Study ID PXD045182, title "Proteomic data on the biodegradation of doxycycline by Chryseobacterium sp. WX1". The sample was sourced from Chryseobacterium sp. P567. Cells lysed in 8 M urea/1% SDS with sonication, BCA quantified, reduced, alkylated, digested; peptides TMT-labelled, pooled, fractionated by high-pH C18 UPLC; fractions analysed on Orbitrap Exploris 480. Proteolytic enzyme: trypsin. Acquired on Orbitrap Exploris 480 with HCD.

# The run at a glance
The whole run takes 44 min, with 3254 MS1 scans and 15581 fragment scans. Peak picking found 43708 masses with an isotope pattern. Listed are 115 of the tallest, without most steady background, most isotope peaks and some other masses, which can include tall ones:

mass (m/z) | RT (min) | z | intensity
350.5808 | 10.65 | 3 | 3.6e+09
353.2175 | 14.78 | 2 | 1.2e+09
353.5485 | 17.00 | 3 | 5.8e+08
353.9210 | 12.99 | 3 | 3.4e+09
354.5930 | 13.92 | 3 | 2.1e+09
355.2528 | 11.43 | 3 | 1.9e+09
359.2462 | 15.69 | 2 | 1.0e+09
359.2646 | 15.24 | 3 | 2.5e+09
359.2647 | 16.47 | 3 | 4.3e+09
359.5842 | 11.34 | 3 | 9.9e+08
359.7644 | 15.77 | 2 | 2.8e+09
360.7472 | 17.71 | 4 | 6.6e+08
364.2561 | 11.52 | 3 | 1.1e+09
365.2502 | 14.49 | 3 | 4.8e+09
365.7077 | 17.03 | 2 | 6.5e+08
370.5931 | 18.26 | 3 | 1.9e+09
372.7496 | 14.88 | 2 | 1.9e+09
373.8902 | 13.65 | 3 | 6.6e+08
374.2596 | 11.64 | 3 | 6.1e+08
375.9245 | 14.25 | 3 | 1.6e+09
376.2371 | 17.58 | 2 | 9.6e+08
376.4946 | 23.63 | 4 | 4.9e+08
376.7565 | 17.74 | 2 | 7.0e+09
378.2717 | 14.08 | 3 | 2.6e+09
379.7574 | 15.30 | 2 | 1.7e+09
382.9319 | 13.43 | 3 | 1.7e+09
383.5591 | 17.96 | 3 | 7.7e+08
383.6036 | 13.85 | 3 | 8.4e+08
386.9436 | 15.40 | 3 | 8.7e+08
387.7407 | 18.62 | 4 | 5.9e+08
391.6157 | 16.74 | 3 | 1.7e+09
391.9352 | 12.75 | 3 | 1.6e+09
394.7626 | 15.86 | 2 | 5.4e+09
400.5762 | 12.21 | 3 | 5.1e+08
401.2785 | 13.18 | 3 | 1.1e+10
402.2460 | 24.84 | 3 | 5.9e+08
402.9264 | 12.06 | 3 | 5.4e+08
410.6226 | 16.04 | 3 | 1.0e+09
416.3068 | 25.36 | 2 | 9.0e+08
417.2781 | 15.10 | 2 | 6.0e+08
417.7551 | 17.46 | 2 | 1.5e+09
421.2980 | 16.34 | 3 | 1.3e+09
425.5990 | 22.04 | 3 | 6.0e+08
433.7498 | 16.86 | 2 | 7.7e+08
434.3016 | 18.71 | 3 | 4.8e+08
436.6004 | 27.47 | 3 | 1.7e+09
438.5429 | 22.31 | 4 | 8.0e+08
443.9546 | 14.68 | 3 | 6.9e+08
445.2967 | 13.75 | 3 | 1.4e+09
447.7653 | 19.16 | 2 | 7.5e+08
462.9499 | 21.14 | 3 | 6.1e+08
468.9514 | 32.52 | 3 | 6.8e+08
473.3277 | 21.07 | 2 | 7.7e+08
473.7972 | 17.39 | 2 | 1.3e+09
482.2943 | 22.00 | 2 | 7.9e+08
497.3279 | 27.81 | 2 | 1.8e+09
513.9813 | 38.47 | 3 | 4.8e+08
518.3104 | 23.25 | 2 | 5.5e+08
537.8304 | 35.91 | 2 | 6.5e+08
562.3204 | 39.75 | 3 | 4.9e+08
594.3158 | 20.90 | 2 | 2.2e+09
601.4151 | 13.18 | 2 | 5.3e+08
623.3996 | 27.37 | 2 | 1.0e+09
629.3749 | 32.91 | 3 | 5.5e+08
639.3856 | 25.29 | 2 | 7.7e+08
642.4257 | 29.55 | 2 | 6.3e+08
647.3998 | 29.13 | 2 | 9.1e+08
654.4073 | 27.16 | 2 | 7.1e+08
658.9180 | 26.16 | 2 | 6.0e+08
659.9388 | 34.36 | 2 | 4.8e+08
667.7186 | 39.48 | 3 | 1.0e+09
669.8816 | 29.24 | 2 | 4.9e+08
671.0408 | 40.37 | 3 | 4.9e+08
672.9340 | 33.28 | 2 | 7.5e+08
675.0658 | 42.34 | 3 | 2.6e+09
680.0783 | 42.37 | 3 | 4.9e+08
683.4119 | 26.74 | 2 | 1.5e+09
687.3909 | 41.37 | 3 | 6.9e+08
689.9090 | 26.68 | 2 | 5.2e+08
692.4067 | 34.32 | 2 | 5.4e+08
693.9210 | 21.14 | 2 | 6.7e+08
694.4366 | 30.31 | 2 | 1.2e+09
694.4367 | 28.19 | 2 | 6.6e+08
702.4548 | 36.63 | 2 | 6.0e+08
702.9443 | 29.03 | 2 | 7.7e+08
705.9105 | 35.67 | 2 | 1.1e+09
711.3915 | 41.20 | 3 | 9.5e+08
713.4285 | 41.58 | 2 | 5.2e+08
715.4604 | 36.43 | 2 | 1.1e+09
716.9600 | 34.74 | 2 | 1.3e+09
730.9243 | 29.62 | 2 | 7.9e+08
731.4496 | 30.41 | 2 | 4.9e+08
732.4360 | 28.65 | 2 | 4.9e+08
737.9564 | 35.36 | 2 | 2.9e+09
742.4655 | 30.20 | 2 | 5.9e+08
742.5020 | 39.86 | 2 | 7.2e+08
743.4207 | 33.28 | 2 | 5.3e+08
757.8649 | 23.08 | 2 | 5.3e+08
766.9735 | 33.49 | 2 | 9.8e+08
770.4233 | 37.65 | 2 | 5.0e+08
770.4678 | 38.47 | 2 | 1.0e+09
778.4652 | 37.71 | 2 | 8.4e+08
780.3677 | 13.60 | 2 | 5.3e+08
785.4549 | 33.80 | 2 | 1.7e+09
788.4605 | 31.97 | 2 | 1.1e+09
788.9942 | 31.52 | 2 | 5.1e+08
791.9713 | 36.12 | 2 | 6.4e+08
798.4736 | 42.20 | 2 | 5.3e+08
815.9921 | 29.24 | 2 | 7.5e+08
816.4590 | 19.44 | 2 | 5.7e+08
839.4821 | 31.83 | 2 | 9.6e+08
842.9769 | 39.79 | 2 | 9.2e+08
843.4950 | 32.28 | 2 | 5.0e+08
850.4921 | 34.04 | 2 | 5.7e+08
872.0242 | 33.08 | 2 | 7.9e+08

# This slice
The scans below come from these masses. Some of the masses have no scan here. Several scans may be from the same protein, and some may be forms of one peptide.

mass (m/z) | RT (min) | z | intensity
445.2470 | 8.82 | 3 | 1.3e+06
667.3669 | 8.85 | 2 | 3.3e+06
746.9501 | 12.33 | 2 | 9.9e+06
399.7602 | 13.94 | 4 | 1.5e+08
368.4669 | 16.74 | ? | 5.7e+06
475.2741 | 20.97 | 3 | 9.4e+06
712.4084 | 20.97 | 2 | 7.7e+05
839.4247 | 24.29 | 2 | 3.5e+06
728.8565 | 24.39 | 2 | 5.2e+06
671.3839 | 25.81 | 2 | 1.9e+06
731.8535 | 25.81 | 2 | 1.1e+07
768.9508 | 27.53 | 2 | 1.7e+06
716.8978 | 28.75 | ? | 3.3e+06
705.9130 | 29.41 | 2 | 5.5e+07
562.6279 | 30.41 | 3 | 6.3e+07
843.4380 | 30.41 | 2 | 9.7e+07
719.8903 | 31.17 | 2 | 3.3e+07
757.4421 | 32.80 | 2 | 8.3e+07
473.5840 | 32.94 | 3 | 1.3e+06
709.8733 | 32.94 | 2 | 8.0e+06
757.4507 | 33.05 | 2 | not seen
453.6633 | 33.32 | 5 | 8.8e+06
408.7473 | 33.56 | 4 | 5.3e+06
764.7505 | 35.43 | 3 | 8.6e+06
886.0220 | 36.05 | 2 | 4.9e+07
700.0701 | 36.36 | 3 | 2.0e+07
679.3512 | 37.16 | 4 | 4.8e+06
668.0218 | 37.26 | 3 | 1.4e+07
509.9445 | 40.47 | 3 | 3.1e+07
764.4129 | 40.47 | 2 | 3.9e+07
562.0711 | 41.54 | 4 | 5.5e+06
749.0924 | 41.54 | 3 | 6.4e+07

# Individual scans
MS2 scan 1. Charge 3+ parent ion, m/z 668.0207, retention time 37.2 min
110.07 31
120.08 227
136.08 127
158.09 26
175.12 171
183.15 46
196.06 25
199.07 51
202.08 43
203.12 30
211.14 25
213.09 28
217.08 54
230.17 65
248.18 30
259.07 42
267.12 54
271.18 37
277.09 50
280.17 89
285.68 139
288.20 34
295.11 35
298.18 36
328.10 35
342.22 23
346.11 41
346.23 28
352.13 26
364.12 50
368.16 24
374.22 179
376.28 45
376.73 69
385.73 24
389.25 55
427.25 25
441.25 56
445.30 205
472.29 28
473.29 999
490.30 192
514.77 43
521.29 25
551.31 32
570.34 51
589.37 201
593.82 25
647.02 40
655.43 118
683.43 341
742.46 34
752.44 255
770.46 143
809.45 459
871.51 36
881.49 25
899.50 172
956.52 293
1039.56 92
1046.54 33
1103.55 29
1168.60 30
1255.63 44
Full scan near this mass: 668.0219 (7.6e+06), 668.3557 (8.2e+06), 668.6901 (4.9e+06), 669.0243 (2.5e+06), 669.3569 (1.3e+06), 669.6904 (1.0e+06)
Candidate: [TMT6plex]-GSVPLSEM[Oxidation]FGYVTTLR
Match confidence: 0.99
Alternative assignments: none close
Protein: Elongation factor G (fusA, A0A411DNN3, Chryseobacterium indologenes)
Labelled peaks: F immonium 120.08, Y immonium 136.08, y1-NH3 158.09, y1 175.12, internal PL-CO 183.15, internal SE-H2O 199.07, internal PL 211.14, internal SE 217.08, intact tag 230.17, internal EM[Oxidation]-H2O 259.07, internal M[Oxidation]F-CO 267.12, y2-NH3 271.18, internal EM[Oxidation] 277.09, internal PLS-H2O 280.17, y2 288.20, internal M[Oxidation]F 295.11, internal PLS 298.18, internal SEM[Oxidation]-H2O 346.11, a2 346.23, internal M[Oxidation]FG 352.13, internal SEM[Oxidation] 364.12, internal FGY 368.16, b2 374.22, y3 389.25, a3 445.30, y4-H2O 472.29, b3 473.29, y4 490.30, b4 570.34, y5 589.37, a5 655.43, b5 683.43, a6 742.46, b6 770.46, y7 809.45, a7 871.51, b7-H2O 881.49, b7 899.50, y8 956.52, y9-CH4SO 1039.56, b8 1046.54, y9 1103.55, y10-CH4SO 1168.60, y11-CH4SO 1255.63

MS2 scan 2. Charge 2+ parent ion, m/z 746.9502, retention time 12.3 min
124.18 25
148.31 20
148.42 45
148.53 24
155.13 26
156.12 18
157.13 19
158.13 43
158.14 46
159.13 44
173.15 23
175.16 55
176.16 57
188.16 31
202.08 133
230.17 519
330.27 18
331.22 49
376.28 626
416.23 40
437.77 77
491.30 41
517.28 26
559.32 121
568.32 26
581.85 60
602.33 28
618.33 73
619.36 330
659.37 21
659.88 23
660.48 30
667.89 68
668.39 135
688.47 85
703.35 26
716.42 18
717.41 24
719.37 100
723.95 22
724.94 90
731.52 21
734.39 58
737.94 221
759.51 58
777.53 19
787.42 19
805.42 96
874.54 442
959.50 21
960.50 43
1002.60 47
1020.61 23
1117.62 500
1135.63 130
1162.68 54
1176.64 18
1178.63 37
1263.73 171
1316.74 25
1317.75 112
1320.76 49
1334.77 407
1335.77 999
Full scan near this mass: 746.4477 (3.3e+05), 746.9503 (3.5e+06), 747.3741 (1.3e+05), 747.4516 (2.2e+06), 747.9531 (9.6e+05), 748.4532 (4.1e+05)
Candidate: [TMT6plex]-TK[TMT6plex]ADQDK[TMT6plex]
Match confidence: 0.99
Alternative assignments: none close
Protein: Elongation factor G (fusA, A0A411DNN3, Chryseobacterium indologenes)
Labelled peaks: intact tag 230.17, b1 331.22, y1 376.28, b4^2+ 437.77, y2 491.30, b6^2+ 559.32, y6^2+ 581.85, y3-NH3 602.33, y3 619.36, a2 660.48, b2 688.47, a3 731.52, y4 734.39, precursor-H2O^2+ 737.94, b3 759.51, y5-H2O 787.42, y5 805.42, b4 874.54, b5 1002.60, b6 1117.62, y6 1162.68

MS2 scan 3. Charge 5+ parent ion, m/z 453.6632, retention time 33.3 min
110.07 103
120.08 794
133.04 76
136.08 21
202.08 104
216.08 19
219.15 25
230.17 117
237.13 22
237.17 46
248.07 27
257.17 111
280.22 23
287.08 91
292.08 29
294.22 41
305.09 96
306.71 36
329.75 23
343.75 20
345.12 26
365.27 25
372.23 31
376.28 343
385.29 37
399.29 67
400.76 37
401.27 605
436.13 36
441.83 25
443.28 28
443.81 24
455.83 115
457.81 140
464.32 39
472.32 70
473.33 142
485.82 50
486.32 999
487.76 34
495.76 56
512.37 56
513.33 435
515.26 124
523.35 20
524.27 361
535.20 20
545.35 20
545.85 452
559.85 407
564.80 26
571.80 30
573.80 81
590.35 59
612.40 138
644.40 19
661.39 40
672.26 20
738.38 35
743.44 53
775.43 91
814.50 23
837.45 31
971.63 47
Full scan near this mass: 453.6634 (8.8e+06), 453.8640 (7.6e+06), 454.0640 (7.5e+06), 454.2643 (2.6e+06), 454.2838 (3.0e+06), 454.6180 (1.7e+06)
Candidate: [TMT6plex]-K[TMT6plex]VDLGFVGSC[Carbamidomethyl]MVHK[TMT6plex]
Match confidence: 0.99
Alternative assignments: none close
Protein: Bifunctional aconitate hydratase 2/2-methylisocitrate dehydratase (EU348_13130, A0A411DP37, Chryseobacterium indologenes)
Labelled peaks: H immonium 110.07, F immonium 120.08, C(cam) immonium 133.04, intact tag 230.17, internal VH 237.13, internal SC[Carbamidomethyl] 248.07, y2^2+ 257.17, internal GSC[Carbamidomethyl]-H2O 287.08, internal C[Carbamidomethyl]M 292.08, b1^2+ 294.22, internal GSC[Carbamidomethyl] 305.09, y3^2+ 306.71, b2^2+ 343.75, y4^2+ 372.23, y1 376.28, b3^2+ 401.27, internal GSC[Carbamidomethyl]M 436.13, b4^2+ 457.81, b5^2+ 486.32, y6^2+ 495.76, y2 513.33, y7-H2O^2+ 515.26, y7^2+ 524.27, b6^2+ 559.85, y8-H2O^2+ 564.80, y8^2+ 573.80, y3 612.40, y4 743.44, b5 971.63

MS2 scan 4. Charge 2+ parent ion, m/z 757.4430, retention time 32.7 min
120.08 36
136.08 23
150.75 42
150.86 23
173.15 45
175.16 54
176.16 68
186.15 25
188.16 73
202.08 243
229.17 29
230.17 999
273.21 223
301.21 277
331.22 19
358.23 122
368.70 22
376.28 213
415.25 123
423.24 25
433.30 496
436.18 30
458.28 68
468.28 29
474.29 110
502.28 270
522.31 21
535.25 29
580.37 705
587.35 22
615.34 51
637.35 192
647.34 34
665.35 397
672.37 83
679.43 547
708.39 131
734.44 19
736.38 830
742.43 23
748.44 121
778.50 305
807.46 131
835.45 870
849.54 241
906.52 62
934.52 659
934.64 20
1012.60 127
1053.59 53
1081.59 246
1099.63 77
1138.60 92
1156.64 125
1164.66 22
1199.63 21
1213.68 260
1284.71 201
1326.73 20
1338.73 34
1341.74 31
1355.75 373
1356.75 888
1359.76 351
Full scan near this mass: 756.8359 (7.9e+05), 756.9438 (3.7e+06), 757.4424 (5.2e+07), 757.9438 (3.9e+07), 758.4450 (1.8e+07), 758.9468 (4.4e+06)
Candidate: [TMT6plex]-AGGSYAVVFGK[TMT6plex]
Match confidence: 0.99
Alternative assignments: none close
Protein: Bifunctional aconitate hydratase 2/2-methylisocitrate dehydratase (EU348_13130, A0A411DP37, Chryseobacterium indologenes)
Labelled peaks: F immonium 120.08, Y immonium 136.08, intact tag 230.17, a1 273.21, b1 301.21, b2 358.23, y1 376.28, b3 415.25, y2 433.30, a4 474.29, b4 502.28, y3 580.37, a5 637.35, b5-H2O 647.34, b5 665.35, y4 679.43, a6 708.39, b6 736.38, precursor-H2O^2+ 748.44, y5 778.50, a7 807.46, b7 835.45, y6 849.54, a8 906.52, b8 934.52, y7 1012.60, a9 1053.59, b9 1081.59, y8 1099.63, b10 1138.60, y10 1213.68

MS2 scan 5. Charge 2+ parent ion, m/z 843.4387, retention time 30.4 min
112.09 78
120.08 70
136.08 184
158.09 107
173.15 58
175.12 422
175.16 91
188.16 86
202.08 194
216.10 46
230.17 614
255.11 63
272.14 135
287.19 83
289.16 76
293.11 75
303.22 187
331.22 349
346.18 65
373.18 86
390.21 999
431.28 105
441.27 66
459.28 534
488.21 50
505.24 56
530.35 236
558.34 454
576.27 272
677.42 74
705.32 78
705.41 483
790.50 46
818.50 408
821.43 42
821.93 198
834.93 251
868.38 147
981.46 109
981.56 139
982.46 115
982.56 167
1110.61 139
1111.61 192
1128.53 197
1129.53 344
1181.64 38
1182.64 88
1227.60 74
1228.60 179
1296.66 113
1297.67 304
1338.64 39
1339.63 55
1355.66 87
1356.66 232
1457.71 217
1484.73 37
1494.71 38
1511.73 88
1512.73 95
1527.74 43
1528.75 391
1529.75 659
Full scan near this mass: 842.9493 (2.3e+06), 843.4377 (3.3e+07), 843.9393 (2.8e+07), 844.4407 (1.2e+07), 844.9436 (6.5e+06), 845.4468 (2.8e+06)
Candidate: [TMT6plex]-TQVFLYEADTNR
Match confidence: 0.99
Alternative assignments: none close
Protein: Bifunctional aconitate hydratase 2/2-methylisocitrate dehydratase (EU348_13130, A0A411DP37, Chryseobacterium indologenes)
Labelled peaks: R-NH3 immonium 112.09, F immonium 120.08, Y immonium 136.08, y1-NH3 158.09, y1 175.12, internal TN 216.10, intact tag 230.17, y2-NH3 272.14, y2 289.16, internal YE 293.11, a1 303.22, b1 331.22, y3-NH3 373.18, y3 390.21, a2 431.28, b2-H2O 441.27, b2 459.28, y4-NH3 488.21, y4 505.24, a3 530.35, b3 558.34, y5 576.27, a4 677.42, y6 705.32, b4 705.41, a5 790.50, b5 818.50, precursor-NH3^2+ 834.93, y7 868.38, y8 981.46, b6 981.56, y8 iso1 982.46, b6 iso1 982.56, b7 1110.61, y9 1128.53, b8 1181.64, y10 1227.60, b9 1296.66, y11-NH3 1338.64, y11-NH3 iso1 1339.63, y11 1355.66

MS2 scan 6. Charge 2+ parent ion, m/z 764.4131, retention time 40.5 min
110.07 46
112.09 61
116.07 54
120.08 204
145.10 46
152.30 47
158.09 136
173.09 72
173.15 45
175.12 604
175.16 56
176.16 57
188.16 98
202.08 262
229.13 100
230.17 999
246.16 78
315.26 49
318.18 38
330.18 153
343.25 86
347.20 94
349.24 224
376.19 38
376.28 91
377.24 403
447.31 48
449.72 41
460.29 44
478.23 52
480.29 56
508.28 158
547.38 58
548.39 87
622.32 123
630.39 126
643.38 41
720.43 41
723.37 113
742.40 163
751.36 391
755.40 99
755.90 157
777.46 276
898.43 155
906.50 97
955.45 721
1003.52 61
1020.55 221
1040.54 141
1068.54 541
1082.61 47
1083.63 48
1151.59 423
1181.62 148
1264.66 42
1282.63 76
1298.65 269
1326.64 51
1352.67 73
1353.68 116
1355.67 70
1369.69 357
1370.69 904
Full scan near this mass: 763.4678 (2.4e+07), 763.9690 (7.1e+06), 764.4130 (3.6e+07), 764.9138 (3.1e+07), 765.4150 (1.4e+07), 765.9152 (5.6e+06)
Candidate: [TMT6plex]-FMNEFGLITAR
Match confidence: 0.99
Alternative assignments: none close
Protein: Bifunctional aconitate hydratase 2/2-methylisocitrate dehydratase (EU348_13130, A0A411DP37, Chryseobacterium indologenes)
Labelled peaks: R-NH3 immonium 112.09, F immonium 120.08, internal TA-CO 145.10, y1-NH3 158.09, internal TA 173.09, y1 175.12, y2-NH3 229.13, intact tag 230.17, y2 246.16, internal FGL 318.18, y3-NH3 330.18, y3 347.20, a1 349.24, b1 377.24, y4 460.29, a2 480.29, b2 508.28, b3 622.32, y6 630.39, a4 723.37, b4 751.36, precursor-H2O^2+ 755.40, precursor-NH3^2+ 755.90, y7 777.46, b5 898.43, y8 906.50, b6 955.45, y9-NH3 1003.52, y9 1020.55, a7 1040.54, b7 1068.54, y10 1151.59, b8 1181.62, b9-H2O 1264.66

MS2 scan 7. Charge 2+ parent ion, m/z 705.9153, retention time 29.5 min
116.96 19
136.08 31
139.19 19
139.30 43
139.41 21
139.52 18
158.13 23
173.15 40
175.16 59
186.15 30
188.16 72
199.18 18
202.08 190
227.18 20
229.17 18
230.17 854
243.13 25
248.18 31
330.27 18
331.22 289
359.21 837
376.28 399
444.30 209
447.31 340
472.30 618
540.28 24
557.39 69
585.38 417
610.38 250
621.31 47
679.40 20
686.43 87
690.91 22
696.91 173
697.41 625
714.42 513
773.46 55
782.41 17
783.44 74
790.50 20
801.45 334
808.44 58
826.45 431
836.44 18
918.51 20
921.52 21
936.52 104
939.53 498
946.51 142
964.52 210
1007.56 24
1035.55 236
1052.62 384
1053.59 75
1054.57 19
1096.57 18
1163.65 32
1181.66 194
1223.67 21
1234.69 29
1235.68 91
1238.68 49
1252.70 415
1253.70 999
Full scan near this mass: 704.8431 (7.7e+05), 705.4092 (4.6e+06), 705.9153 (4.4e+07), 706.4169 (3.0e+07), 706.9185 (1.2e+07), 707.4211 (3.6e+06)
Candidate: [TMT6plex]-EILESYAK[TMT6plex]
Match confidence: 0.99
Alternative assignments: none close
Protein: Bifunctional aconitate hydratase 2/2-methylisocitrate dehydratase (EU348_13130, A0A411DP37, Chryseobacterium indologenes)
Labelled peaks: Y immonium 136.08, internal IL-CO 199.18, internal IL 227.18, intact tag 230.17, internal LE 243.13, a1 331.22, b1 359.21, y1 376.28, a2 444.30, y2 447.31, b2 472.30, a3 557.39, b3 585.38, y3 610.38, y4-H2O 679.40, a4 686.43, precursor-H2O^2+ 696.91, y4 697.41, b4 714.42, a5 773.46, b5-H2O 783.44, b5 801.45, y5-H2O 808.44, y5 826.45, y6-H2O 921.52, a6 936.52, y6 939.53, b6-H2O 946.51, b6 964.52, a7 1007.56, b7 1035.55, y7 1052.62

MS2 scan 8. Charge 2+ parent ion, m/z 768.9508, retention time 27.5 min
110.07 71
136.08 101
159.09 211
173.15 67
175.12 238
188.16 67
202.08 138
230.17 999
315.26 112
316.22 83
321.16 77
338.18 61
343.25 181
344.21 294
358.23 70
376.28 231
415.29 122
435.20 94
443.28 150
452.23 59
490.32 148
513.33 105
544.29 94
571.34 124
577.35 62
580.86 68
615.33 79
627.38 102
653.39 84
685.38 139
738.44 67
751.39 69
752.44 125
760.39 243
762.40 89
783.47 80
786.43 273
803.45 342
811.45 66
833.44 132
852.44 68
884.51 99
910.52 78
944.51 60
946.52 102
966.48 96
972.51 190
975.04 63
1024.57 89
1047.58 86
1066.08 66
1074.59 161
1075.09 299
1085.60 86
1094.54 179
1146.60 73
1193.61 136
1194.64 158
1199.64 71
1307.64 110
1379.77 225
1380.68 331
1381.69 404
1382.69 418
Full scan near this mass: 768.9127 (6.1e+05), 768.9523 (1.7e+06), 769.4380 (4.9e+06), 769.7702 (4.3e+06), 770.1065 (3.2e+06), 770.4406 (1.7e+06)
Candidate: [TMT6plex]-LFYTGVNHK[TMT6plex]
Match confidence: 0.99
Alternative assignments: none close
Protein: Elongation factor G (fusA, A0A411DNN3, Chryseobacterium indologenes)
Labelled peaks: H immonium 110.07, Y immonium 136.08, intact tag 230.17, a1 315.26, b1 343.25, y1 376.28, b2 490.32, y2 513.33, y3 627.38, b3 653.39, y5 783.47, b5 811.45, y6 884.51, b6 910.52, b7 1024.57, y7 1047.58, y8 1194.64

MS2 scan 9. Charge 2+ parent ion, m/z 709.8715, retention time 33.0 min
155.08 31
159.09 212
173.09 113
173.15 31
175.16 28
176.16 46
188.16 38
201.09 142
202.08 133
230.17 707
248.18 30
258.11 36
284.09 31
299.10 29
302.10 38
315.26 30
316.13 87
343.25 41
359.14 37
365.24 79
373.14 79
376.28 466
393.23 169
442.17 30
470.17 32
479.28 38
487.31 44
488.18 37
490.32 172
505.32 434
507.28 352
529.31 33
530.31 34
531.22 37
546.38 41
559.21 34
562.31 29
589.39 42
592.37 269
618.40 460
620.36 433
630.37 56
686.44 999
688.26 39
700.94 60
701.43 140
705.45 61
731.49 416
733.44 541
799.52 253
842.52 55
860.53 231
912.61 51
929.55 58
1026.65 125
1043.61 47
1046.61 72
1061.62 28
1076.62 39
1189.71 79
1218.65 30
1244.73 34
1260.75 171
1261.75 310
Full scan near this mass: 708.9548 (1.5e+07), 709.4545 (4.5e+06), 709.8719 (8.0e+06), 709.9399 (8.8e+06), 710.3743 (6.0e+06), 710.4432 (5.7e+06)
Candidate: AEGDWELLEK[TMT6plex]
Match confidence: 0.99
Alternative assignments: none close
Protein: Bifunctional aconitate hydratase 2/2-methylisocitrate dehydratase (EU348_13130, A0A411DP37, Chryseobacterium indologenes)
Labelled peaks: W immonium 159.09, a2 173.09, b2 201.09, intact tag 230.17, b3 258.11, internal GDW 359.14, b4 373.14, y1 376.28, y2-H2O 487.31, internal EGDW 488.18, y2 505.32, a5 531.22, b5 559.21, y3 618.40, b6 688.26, y4 731.49, y5-H2O 842.52, y5 860.53, y6 1046.61, y8 1218.65

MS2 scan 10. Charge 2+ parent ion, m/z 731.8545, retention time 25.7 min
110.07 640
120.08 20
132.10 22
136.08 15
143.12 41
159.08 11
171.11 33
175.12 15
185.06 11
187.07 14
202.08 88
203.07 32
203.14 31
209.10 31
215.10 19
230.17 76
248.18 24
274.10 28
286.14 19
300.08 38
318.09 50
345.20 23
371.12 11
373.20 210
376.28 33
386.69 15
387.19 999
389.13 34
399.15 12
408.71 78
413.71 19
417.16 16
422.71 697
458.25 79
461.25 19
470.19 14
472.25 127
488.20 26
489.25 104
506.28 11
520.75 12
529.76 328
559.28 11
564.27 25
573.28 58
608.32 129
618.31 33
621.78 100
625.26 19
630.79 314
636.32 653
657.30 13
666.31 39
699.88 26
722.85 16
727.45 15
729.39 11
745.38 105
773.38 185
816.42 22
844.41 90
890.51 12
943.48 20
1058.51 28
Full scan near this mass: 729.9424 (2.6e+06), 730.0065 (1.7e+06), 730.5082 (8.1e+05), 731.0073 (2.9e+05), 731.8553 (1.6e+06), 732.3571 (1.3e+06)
Candidate: [TMT6plex]-DGSFHAVDSDAL
Match confidence: 0.99
Alternative assignments: none close
Protein: Elongation factor G (fusA, A0A411DNN3, Chryseobacterium indologenes)
Labelled peaks: H immonium 110.07, F immonium 120.08, y1 132.10, internal AV-CO 143.12, internal DA-CO 159.08, internal AV 171.11, internal DS-H2O 185.06, internal DA 187.07, internal DS 203.07, y2 203.14, internal HA 209.10, internal VD 215.10, intact tag 230.17, internal SDA 274.10, internal AVD 286.14, internal DSD-H2O 300.08, internal DSD 318.09, b1 345.20, internal DSDA 389.13, b6-H2O^2+ 413.71, internal VDSD 417.16, b6^2+ 422.71, a3 461.25, b7^2+ 472.25, b3 489.25, b8-H2O^2+ 520.75, b8^2+ 529.76, b9-H2O^2+ 564.27, b9^2+ 573.28, a4 608.32, b4-H2O 618.31, b10-H2O^2+ 621.78, b10^2+ 630.79, b4 636.32, b11-H2O^2+ 657.30, b11^2+ 666.31, precursor-H2O^2+ 722.85, a5 745.38, b5 773.38, a6 816.42, b6 844.41, b7 943.48, b8 1058.51

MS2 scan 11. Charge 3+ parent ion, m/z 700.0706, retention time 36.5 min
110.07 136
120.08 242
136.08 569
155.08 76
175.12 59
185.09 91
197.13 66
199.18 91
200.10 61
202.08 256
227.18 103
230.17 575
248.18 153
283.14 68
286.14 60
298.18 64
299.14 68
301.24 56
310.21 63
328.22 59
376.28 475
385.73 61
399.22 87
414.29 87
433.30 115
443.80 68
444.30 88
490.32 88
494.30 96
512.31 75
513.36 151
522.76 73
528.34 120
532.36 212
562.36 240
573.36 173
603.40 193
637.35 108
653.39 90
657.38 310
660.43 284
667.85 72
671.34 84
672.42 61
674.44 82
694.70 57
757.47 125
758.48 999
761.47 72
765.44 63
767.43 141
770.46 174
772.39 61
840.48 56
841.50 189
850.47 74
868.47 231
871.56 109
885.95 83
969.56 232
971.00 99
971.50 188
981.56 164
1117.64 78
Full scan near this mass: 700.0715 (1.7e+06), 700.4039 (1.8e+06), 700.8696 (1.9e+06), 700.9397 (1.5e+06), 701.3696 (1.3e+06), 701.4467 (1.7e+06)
Candidate: [TMT6plex]-FIYNTLPGTTSAAGVK[TMT6plex]
Match confidence: 0.99
Alternative assignments: none close
Protein: Bifunctional aconitate hydratase 2/2-methylisocitrate dehydratase (EU348_13130, A0A411DP37, Chryseobacterium indologenes)
Labelled peaks: F immonium 120.08, Y immonium 136.08, internal AAG 200.10, intact tag 230.17, y1 376.28, b2 490.32, y3 532.36, y4 603.40, b3 653.39, y5 674.44, y6 761.47, b4 767.43, a5 840.48, b5-H2O 850.47, b5 868.47, b6 981.56, y10 1117.64

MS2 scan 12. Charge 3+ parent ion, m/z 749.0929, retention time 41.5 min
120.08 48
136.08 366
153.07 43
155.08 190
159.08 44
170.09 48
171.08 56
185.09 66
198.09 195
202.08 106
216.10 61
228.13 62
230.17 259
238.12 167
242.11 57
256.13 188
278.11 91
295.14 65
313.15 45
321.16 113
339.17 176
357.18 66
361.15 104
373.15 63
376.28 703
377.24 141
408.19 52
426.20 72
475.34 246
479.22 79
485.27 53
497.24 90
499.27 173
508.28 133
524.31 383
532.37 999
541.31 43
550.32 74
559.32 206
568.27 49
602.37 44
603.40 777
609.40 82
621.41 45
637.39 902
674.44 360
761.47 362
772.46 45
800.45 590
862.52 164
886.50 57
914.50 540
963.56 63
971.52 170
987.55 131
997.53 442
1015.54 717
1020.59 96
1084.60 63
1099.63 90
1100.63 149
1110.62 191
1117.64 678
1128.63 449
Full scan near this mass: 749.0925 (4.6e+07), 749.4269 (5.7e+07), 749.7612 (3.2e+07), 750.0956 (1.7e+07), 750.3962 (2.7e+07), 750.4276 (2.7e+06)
Against scan 11, this peptide measures about 147.07 Da heavier. Shared peaks include scan 11's y1, y3, y4, y5, y6 and y10. Shifted by that mass: that scan's b2 to 637.39 (b3 here), b3 to 800.45 (b4 here), b4 to 914.50 (b5 here), b5 to 1015.54 (b6 here), b6 to 1128.63 (b7 here).
Candidate: [TMT6plex]-FFIYNTLPGTTSAAGVK[TMT6plex]
Match confidence: 0.99
Alternative assignments: none close
Protein: Bifunctional aconitate hydratase 2/2-methylisocitrate dehydratase (EU348_13130, A0A411DP37, Chryseobacterium indologenes)
Labelled peaks: F immonium 120.08, Y immonium 136.08, internal PG 155.08, internal GT 159.08, internal NT-H2O 198.09, internal NT 216.10, internal AGV 228.13, intact tag 230.17, internal PGT-H2O 238.12, internal PGT 256.13, internal YN 278.11, internal PGTT 357.18, y1 376.28, b1 377.24, y2 475.34, b2 524.31, y3 532.37, y10-H2O^2+ 550.32, y10^2+ 559.32, y4 603.40, a3 609.40, b3 637.39, y5 674.44, y6 761.47, a4 772.46, b4 800.45, y7 862.52, a5 886.50, b5 914.50, y8 963.56, a6 987.55, b6-H2O 997.53, b6 1015.54, y9 1020.59, y10-H2O 1099.63, a7 1100.63, b7-H2O 1110.62, y10 1117.64, b7 1128.63

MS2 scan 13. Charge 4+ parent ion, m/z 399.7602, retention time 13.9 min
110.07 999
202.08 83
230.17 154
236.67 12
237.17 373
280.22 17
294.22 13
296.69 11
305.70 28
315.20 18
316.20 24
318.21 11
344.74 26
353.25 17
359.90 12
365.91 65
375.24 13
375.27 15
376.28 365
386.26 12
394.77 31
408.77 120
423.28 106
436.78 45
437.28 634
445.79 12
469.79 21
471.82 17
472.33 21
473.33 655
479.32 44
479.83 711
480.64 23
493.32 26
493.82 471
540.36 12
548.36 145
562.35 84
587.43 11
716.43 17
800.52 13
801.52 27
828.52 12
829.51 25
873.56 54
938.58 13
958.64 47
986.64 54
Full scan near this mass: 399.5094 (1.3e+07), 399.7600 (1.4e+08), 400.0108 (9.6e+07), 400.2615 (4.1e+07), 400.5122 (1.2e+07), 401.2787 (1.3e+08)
Candidate: [TMT6plex]-K[TMT6plex]TQGLHPK[TMT6plex]
Match confidence: 0.99
Alternative assignments: none close
Protein: Bifunctional aconitate hydratase 2/2-methylisocitrate dehydratase (EU348_13130, A0A411DP37, Chryseobacterium indologenes)
Labelled peaks: H immonium 110.07, intact tag 230.17, y2^2+ 237.17, b1^2+ 294.22, y3^2+ 305.70, b2^2+ 344.74, b6^3+ 375.24, y1 376.28, b3^2+ 408.77, b4^2+ 437.28, y2 473.33, b5^2+ 493.82, b6^2+ 562.35, b1 587.43, b4 873.56, a5 958.64, b5 986.64

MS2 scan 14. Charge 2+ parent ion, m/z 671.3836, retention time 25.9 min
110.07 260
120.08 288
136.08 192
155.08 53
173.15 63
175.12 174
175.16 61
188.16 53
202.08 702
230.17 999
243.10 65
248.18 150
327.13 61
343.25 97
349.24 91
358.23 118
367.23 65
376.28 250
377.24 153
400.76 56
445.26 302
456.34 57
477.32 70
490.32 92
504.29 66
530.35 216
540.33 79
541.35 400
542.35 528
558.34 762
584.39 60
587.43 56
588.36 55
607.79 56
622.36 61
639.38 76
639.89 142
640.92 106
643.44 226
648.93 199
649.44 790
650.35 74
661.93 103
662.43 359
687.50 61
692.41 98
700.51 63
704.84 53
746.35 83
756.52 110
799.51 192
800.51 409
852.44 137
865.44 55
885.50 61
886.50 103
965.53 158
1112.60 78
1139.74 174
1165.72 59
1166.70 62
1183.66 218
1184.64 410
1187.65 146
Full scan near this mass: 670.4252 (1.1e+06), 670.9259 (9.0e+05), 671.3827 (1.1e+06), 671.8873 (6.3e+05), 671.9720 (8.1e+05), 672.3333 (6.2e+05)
Candidate: [TMT6plex]-FLC[Carbamidomethyl]SQTK[TMT6plex]
Match confidence: 0.90
Alternative assignments: none close
Protein: Response regulator transcription factor (EU348_11015, A0A411DMU0, Chryseobacterium indologenes)
Labelled peaks: F immonium 120.08, intact tag 230.17, a1 349.24, y1 376.28, b1 377.24, y2 477.32, b2 490.32, a3 622.36, b3 650.35, y4 692.41, y5 852.44, b5 865.44, y6 965.53

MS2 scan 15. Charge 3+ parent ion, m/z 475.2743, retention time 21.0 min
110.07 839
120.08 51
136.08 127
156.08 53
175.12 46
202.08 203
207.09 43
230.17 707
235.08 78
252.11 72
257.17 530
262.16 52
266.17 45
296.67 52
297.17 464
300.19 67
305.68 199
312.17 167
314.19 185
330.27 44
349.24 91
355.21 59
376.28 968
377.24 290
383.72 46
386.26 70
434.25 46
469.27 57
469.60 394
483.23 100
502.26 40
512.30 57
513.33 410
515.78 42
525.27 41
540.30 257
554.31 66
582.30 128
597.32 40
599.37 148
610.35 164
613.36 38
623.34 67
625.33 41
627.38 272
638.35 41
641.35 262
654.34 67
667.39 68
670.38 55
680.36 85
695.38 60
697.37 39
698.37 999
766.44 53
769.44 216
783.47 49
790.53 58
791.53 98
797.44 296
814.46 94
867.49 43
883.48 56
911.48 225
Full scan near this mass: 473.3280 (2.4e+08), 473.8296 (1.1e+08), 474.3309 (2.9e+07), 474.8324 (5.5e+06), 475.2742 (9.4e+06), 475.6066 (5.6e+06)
Against scan 8, the neutral mass is about 113.09 Da lighter. Shared peaks include that scan's y1, y2, y3 and y5. Moved by the same mass: that scan's b2 to 377.24 (b1 here), b3 to 540.30 (b2 here), b5 to 698.37 (b4 here), b6 to 797.44 (b5 here), b7 to 911.48 (b6 here).
Candidate: [TMT6plex]-FYTGVNHK[TMT6plex]
Match confidence: 0.99
Alternative assignments: none close
Protein: Elongation factor G (fusA, A0A411DNN3, Chryseobacterium indologenes)
Labelled peaks: H immonium 110.07, F immonium 120.08, Y immonium 136.08, intact tag 230.17, internal NH 252.11, y2^2+ 257.17, y3-NH3^2+ 305.68, y3^2+ 314.19, a1 349.24, y4-NH3^2+ 355.21, y1 376.28, b1 377.24, y5-NH3^2+ 383.72, y6-NH3^2+ 434.25, precursor-H2O^3+ 469.27, precursor-NH3^3+ 469.60, a2 512.30, y2 513.33, y7-NH3^2+ 515.78, b2 540.30, y3-NH3 610.35, a3 613.36, b3-H2O 623.34, y3 627.38, b3 641.35, a4 670.38, b4-H2O 680.36, b4 698.37, y5-NH3 766.44, a5 769.44, y5 783.47, b5 797.44, y6-NH3 867.49, a6 883.48, b6 911.48

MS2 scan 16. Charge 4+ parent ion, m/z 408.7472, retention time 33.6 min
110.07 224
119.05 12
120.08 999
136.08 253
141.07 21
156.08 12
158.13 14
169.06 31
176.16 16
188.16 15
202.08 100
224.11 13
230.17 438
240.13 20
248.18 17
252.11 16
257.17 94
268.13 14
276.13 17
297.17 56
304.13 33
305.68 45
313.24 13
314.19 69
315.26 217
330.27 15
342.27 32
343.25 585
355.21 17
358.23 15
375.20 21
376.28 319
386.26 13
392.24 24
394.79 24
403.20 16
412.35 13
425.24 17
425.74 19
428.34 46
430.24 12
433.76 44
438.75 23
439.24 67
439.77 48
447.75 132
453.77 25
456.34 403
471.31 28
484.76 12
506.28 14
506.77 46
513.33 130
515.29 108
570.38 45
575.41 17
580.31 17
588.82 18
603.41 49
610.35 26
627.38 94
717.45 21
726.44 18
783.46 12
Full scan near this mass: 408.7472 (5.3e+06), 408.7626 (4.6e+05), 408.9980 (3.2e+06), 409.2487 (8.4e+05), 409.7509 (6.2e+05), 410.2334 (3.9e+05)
Against scan 8, this peptide measures about 95.07 Da heavier. Shared peaks include that scan's b1, y1, y2, y3 and y5.
Candidate: [TMT6plex]-ILFYT[Dehydrated]GVNHK[TMT6plex]
Match confidence: 0.90
Alternative assignments: none close
Protein: Elongation factor G (fusA, A0A411DNN3, Chryseobacterium indologenes)
Labelled peaks: H immonium 110.07, F immonium 120.08, Y immonium 136.08, internal T[Dehydrated]G 141.07, internal NH-CO 224.11, intact tag 230.17, internal T[Dehydrated]GV 240.13, internal NH 252.11, y2^2+ 257.17, internal YT[Dehydrated]G 304.13, y3-NH3^2+ 305.68, y3^2+ 314.19, a1 315.26, b1 343.25, y4-NH3^2+ 355.21, y1 376.28, y5^2+ 392.24, internal YT[Dehydrated]GV 403.20, y6-NH3^2+ 425.24, a2 428.34, y6^2+ 433.76, b2 456.34, y7-H2O^2+ 506.28, y7-NH3^2+ 506.77, y2 513.33, y7^2+ 515.29, a3 575.41, y8-NH3^2+ 580.31, y8^2+ 588.82, b3 603.41, y3-NH3 610.35, y3 627.38, y4 726.44, y5 783.46

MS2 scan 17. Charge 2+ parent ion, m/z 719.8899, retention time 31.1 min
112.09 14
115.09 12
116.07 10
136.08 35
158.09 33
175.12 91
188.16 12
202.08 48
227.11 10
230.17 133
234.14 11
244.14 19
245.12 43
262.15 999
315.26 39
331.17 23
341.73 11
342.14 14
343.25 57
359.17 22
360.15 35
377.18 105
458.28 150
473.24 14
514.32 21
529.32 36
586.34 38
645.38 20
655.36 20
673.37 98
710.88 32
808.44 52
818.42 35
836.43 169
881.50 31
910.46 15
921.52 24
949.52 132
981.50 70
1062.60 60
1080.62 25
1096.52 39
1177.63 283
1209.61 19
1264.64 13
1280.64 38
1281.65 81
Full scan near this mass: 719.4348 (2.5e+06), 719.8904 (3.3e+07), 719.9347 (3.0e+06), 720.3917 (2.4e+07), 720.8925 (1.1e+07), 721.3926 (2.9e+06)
Candidate: [TMT6plex]-LDAGSYILN[Deamidated]SR
Match confidence: 0.99
Alternative assignments: none close
Protein: Elongation factor G (fusA, A0A411DNN3, Chryseobacterium indologenes)
Labelled peaks: R-NH3 immonium 112.09, Y immonium 136.08, y1-NH3 158.09, y1 175.12, intact tag 230.17, y2-H2O 244.14, y2-NH3 245.12, y2 262.15, a1 315.26, b1 343.25, y3-H2O 359.17, y3-NH3 360.15, y3 377.18, b2 458.28, y4-NH3 473.24, b3 529.32, b4 586.34, a5 645.38, b5-H2O 655.36, b5 673.37, precursor-H2O^2+ 710.88, a6 808.44, b6-H2O 818.42, b6 836.43, y8 910.46, a7 921.52, b7 949.52, y9 981.50, b8 1062.60, y10 1096.52, b9 1177.63

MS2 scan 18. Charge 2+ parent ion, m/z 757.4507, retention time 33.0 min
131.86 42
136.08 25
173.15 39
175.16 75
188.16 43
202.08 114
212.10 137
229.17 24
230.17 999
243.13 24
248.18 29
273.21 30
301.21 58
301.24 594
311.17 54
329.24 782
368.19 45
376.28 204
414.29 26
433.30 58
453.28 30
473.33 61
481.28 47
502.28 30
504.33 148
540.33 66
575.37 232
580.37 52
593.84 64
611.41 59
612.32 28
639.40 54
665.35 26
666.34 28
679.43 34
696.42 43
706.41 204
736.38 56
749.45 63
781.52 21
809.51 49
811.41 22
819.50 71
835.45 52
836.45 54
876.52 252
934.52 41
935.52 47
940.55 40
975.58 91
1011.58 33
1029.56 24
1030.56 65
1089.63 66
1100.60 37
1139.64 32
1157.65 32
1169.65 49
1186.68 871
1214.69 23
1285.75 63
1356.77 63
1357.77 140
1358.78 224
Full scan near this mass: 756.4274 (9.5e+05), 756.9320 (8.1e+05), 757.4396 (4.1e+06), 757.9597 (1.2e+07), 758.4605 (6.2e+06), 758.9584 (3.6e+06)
The same precursor as scan 4 and at about the same time. Shared peaks include scan 4's b5, b6, b7, b8, y1, y2, y3 and y4.
Candidate: [TMT6plex]-AGGSYAVVFGK[TMT6plex]
Match confidence: 0.85
Alternative assignments: none close
Protein: Bifunctional aconitate hydratase 2/2-methylisocitrate dehydratase (EU348_13130, A0A411DP37, Chryseobacterium indologenes)
Labelled peaks: Y immonium 136.08, intact tag 230.17, a1 273.21, b1 301.21, y1 376.28, y2 433.30, b4 502.28, y3 580.37, b5 665.35, y4 679.43, b6 736.38, b7 835.45, b7 iso1 836.45, b8 934.52, b8 iso1 935.52, y9-NH3 1139.64

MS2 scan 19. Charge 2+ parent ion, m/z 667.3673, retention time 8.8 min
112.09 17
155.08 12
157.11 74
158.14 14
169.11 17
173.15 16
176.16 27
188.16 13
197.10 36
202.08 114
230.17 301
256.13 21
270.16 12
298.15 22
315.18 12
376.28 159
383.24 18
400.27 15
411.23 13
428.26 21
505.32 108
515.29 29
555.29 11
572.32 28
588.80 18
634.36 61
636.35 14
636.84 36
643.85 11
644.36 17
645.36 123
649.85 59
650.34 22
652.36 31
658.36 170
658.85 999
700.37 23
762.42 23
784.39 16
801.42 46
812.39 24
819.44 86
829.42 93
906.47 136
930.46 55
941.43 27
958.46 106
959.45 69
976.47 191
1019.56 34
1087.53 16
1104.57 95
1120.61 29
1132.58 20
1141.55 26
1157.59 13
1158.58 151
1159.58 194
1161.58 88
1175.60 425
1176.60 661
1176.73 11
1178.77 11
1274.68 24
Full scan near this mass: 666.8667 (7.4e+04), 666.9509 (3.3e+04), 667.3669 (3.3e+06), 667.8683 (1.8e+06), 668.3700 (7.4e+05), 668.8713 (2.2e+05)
Candidate: RGTISGQEEK[TMT6plex]
Match confidence: 0.99
Alternative assignments: none close
Protein: Elongation factor G (fusA, A0A411DNN3, Chryseobacterium indologenes)
Labelled peaks: R-NH3 immonium 112.09, b2-NH3 197.10, intact tag 230.17, b3-NH3 298.15, b3 315.18, y1 376.28, a4 400.27, b4-NH3 411.23, b4 428.26, y2 505.32, b5 515.29, b6-NH3 555.29, b6 572.32, y3 634.36, precursor-H2O^2+ 658.36, precursor-NH3^2+ 658.85, b7 700.37, y4 762.42, a8 801.42, b8-NH3 812.39, y5 819.44, b8 829.42, y6 906.47, a9 930.46, b9-NH3 941.43, b9 958.46, y7 1019.56, y8 1120.61

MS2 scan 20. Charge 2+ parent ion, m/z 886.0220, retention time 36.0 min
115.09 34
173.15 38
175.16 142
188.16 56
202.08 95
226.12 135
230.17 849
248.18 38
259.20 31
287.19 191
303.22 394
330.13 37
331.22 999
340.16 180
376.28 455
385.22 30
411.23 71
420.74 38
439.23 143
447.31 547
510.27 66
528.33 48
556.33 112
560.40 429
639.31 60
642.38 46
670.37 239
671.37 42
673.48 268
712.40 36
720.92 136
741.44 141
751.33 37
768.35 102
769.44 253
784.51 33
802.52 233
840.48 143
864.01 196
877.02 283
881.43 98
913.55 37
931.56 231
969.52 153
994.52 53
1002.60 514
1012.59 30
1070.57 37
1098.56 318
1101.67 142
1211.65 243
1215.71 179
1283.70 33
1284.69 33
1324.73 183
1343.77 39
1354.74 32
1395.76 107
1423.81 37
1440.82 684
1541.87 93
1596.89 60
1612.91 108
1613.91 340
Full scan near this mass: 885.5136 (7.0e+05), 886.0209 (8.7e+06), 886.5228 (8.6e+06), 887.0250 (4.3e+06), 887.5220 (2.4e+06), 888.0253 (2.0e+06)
Candidate: [TMT6plex]-TPQNVAEEIIAK[TMT6plex]
Match confidence: 0.99
Alternative assignments: none close
Protein: Elongation factor G (fusA, A0A411DNN3, Chryseobacterium indologenes)
Labelled peaks: internal PQ 226.12, intact tag 230.17, a1 303.22, internal AEE 330.13, b1 331.22, internal PQN 340.16, y1 376.28, internal PQNV 439.23, y2 447.31, internal PQNVA 510.27, a3 528.33, b3 556.33, y3 560.40, internal PQNVAE 639.31, a4 642.38, b4 670.37, y4 673.48, y11-NH3^2+ 712.40, y11^2+ 720.92, a5 741.44, b5 769.44, y5-H2O 784.51, y5 802.52, b6 840.48, precursor-H2O^2+ 877.02, y6-H2O 913.55, y6 931.56, b7 969.52, y7 1002.60, a8 1070.57, b8 1098.56, y8 1101.67, b9 1211.65, y9 1215.71, b10 1324.73, y10 1343.77, b11 1395.76, y11-NH3 1423.81, y11 1440.82

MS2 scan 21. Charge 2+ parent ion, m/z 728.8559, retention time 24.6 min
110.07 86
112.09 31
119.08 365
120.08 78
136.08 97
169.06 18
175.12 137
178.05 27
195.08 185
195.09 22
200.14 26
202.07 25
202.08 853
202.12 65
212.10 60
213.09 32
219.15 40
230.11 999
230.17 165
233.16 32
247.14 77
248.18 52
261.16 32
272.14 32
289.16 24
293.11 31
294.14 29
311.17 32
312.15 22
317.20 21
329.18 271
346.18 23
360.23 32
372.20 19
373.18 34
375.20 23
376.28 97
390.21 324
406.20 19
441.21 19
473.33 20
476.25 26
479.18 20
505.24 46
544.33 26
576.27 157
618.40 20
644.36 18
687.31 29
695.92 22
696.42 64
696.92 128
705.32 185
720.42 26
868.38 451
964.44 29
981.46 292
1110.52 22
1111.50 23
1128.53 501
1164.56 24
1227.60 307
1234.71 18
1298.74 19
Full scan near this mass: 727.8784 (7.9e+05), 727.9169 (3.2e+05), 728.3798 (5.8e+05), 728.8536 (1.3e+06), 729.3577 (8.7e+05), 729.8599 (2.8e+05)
Relative to scan 5, the neutral mass is about 229.17 Da lighter. Shared peaks include scan 5's y3, y4, y5, y6, y7, y8, y9 and y10. Shifted by that mass: scan 5's b2 to 230.11, b3 to 329.18, b4 to 476.25.
Candidate: TQVFLYEADTNR
Match confidence: 0.99
Alternative assignments: none close
Protein: Bifunctional aconitate hydratase 2/2-methylisocitrate dehydratase (EU348_13130, A0A411DP37, Chryseobacterium indologenes)
Labelled peaks: R-NH3 immonium 112.09, F immonium 120.08, Y immonium 136.08, y1 175.12, a2 202.12, b2-H2O 212.10, b2-NH3 213.09, internal VF-CO 219.15, b2 230.11, internal FL-CO 233.16, internal VF 247.14, internal FL 261.16, y2-NH3 272.14, y2 289.16, internal YE 293.11, b3-H2O 311.17, b3-NH3 312.15, b3 329.18, internal VFL 360.23, y3-H2O 372.20, y3-NH3 373.18, internal QVF 375.20, y3 390.21, internal LYE 406.20, b4 476.25, internal YEAD 479.18, y4 505.24, y5 576.27, y6-H2O 687.31, y6 705.32, y7 868.38, y8-NH3 964.44, y8 981.46, y9-H2O 1110.52, y9-NH3 1111.50, y9 1128.53, y10 1227.60

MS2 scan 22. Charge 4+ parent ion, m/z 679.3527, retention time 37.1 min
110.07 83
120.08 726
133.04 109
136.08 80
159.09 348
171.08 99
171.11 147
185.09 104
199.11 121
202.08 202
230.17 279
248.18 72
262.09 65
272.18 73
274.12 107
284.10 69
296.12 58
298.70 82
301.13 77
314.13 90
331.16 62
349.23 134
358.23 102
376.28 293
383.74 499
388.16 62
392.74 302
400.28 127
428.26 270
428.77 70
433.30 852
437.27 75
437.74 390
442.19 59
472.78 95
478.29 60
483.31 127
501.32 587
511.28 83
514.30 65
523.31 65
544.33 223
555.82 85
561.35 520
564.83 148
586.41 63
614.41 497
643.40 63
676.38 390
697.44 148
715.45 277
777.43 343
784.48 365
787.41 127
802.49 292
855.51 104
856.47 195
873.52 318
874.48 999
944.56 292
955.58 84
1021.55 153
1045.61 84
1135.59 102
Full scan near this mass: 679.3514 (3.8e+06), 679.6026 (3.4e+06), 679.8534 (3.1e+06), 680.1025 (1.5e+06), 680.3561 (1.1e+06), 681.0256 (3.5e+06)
Candidate: [TMT6plex]-GITITSAATTC[Carbamidomethyl]SWNFPTDQGK[TMT6plex]
Match confidence: 0.99
Alternative assignments: none close
Protein: Elongation factor G (fusA, A0A411DNN3, Chryseobacterium indologenes)
Labelled peaks: F immonium 120.08, C(cam) immonium 133.04, W immonium 159.09, internal PT-CO 171.11, internal PT 199.11, intact tag 230.17, internal TC[Carbamidomethyl] 262.09, internal SW 274.12, internal PTD-H2O 296.12, internal WN 301.13, internal PTD 314.13, internal TSAA 331.16, y1 376.28, internal SWN 388.16, b2 400.28, y2 433.30, y6^2+ 437.74, internal PTDQ 442.19, b3-H2O 483.31, b3 501.32, y7^2+ 511.28, y3-NH3 544.33, y3 561.35, a4 586.41, b4 614.41, y4 676.38, b5-H2O 697.44, b5 715.45, y5 777.43, b6-H2O 784.48, b6 802.49, b7-H2O 855.51, y6-H2O 856.47, b7 873.52, y6 874.48, b8 944.56, y7 1021.55, b9 1045.61, y8 1135.59

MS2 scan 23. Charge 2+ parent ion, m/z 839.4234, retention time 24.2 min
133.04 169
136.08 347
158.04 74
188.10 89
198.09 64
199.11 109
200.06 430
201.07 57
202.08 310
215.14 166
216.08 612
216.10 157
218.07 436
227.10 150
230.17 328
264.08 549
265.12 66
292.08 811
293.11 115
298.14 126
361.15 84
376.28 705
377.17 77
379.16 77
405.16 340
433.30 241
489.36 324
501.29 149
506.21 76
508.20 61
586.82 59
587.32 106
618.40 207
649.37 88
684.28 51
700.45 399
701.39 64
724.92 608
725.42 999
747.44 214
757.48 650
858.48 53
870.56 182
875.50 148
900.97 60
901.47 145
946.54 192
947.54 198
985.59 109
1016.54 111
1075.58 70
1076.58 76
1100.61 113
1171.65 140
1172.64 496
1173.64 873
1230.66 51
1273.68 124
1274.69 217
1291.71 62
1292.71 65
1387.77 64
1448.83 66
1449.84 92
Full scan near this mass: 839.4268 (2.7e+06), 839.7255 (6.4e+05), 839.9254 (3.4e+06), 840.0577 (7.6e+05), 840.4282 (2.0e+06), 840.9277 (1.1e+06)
Candidate: C[Carbamidomethyl]MITPEAQEEIK[TMT6plex]
Match confidence: 0.99
Alternative assignments: none close
Protein: Bifunctional aconitate hydratase 2/2-methylisocitrate dehydratase (EU348_13130, A0A411DP37, Chryseobacterium indologenes)
Labelled peaks: a1 133.04, intact tag 230.17, a2 264.08, b2 292.08, internal PEA 298.14, y1 376.28, a3 377.17, b3 405.16, y2 489.36, b4 506.21, y8^2+ 586.82, y3 618.40, internal PEAQEE 684.28, y4 747.44, y5-NH3 858.48, y5 875.50, y6 946.54, y6 iso1 947.54, y7 1075.58, y7 iso1 1076.58, y8 1172.64, y9 1273.68

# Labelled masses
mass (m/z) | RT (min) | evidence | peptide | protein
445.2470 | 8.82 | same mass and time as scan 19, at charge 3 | RGTISGQEEK[TMT6plex] | fusA
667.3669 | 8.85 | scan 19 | RGTISGQEEK[TMT6plex] | fusA
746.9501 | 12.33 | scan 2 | [TMT6plex]-TK[TMT6plex]ADQDK[TMT6plex] | fusA
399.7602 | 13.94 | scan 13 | [TMT6plex]-K[TMT6plex]TQGLHPK[TMT6plex] | Bifunctional aconitate hydratase 2/2-methylisocitrate dehydratase (A0A411DP37)
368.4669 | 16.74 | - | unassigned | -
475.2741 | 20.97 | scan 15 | [TMT6plex]-FYTGVNHK[TMT6plex] | fusA
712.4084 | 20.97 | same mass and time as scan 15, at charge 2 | [TMT6plex]-FYTGVNHK[TMT6plex] | fusA
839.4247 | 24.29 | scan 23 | C[Carbamidomethyl]MITPEAQEEIK[TMT6plex] | Bifunctional aconitate hydratase 2/2-methylisocitrate dehydratase (A0A411DP37)
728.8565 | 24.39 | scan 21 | TQVFLYEADTNR | Bifunctional aconitate hydratase 2/2-methylisocitrate dehydratase (A0A411DP37)
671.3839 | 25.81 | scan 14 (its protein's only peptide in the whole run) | [TMT6plex]-FLC[Carbamidomethyl]SQTK[TMT6plex] | Response regulator transcription factor (A0A411DMU0) (rests on one peptide)
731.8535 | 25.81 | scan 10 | [TMT6plex]-DGSFHAVDSDAL | fusA
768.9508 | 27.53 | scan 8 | [TMT6plex]-LFYTGVNHK[TMT6plex] | fusA
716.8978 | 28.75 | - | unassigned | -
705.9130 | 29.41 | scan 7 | [TMT6plex]-EILESYAK[TMT6plex] | Bifunctional aconitate hydratase 2/2-methylisocitrate dehydratase (A0A411DP37)
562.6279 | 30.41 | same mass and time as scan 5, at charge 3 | [TMT6plex]-TQVFLYEADTNR | Bifunctional aconitate hydratase 2/2-methylisocitrate dehydratase (A0A411DP37)
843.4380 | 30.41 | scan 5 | [TMT6plex]-TQVFLYEADTNR | Bifunctional aconitate hydratase 2/2-methylisocitrate dehydratase (A0A411DP37)
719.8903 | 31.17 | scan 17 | [TMT6plex]-LDAGSYILN[Deamidated]SR | fusA
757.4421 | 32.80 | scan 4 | [TMT6plex]-AGGSYAVVFGK[TMT6plex] | Bifunctional aconitate hydratase 2/2-methylisocitrate dehydratase (A0A411DP37)
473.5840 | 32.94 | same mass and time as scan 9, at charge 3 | AEGDWELLEK[TMT6plex] | Bifunctional aconitate hydratase 2/2-methylisocitrate dehydratase (A0A411DP37)
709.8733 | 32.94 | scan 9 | AEGDWELLEK[TMT6plex] | Bifunctional aconitate hydratase 2/2-methylisocitrate dehydratase (A0A411DP37)
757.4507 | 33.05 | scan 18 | [TMT6plex]-AGGSYAVVFGK[TMT6plex] | Bifunctional aconitate hydratase 2/2-methylisocitrate dehydratase (A0A411DP37)
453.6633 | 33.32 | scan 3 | [TMT6plex]-K[TMT6plex]VDLGFVGSC[Carbamidomethyl]MVHK[TMT6plex] | Bifunctional aconitate hydratase 2/2-methylisocitrate dehydratase (A0A411DP37)
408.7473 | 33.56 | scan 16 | [TMT6plex]-ILFYT[Dehydrated]GVNHK[TMT6plex] | fusA
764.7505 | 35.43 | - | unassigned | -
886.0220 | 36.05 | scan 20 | [TMT6plex]-TPQNVAEEIIAK[TMT6plex] | fusA
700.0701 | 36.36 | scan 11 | [TMT6plex]-FIYNTLPGTTSAAGVK[TMT6plex] | Bifunctional aconitate hydratase 2/2-methylisocitrate dehydratase (A0A411DP37)
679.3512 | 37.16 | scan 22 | [TMT6plex]-GITITSAATTC[Carbamidomethyl]SWNFPTDQGK[TMT6plex] | fusA
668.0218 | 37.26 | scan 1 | [TMT6plex]-GSVPLSEM[Oxidation]FGYVTTLR | fusA
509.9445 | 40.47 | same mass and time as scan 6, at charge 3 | [TMT6plex]-FMNEFGLITAR | Bifunctional aconitate hydratase 2/2-methylisocitrate dehydratase (A0A411DP37)
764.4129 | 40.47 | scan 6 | [TMT6plex]-FMNEFGLITAR | Bifunctional aconitate hydratase 2/2-methylisocitrate dehydratase (A0A411DP37)
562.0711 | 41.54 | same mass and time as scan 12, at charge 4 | [TMT6plex]-FFIYNTLPGTTSAAGVK[TMT6plex] | Bifunctional aconitate hydratase 2/2-methylisocitrate dehydratase (A0A411DP37)
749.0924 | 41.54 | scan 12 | [TMT6plex]-FFIYNTLPGTTSAAGVK[TMT6plex] | Bifunctional aconitate hydratase 2/2-methylisocitrate dehydratase (A0A411DP37)

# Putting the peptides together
- Scans 1, 2, 8, 10, 15, 16, 17, 19, 20 and 22: 10 peptides of Elongation factor G (fusA, A0A411DNN3, Chryseobacterium indologenes). These scans cover residues 28-37, 58-78, 347-357, 428-434, 581-592, 640-649, 657-672 and 691-702 of its 705 residues.
- Scans 3, 4, 5, 6, 7, 9, 11, 12, 13, 18, 21 and 23: 10 peptides of Bifunctional aconitate hydratase 2/2-methylisocitrate dehydratase (EU348_13130, A0A411DP37, Chryseobacterium indologenes). These scans cover residues 15-22, 51-67, 126-137, 151-158, 207-218, 364-374, 492-502, 747-760 and 801-810 of its 927 residues.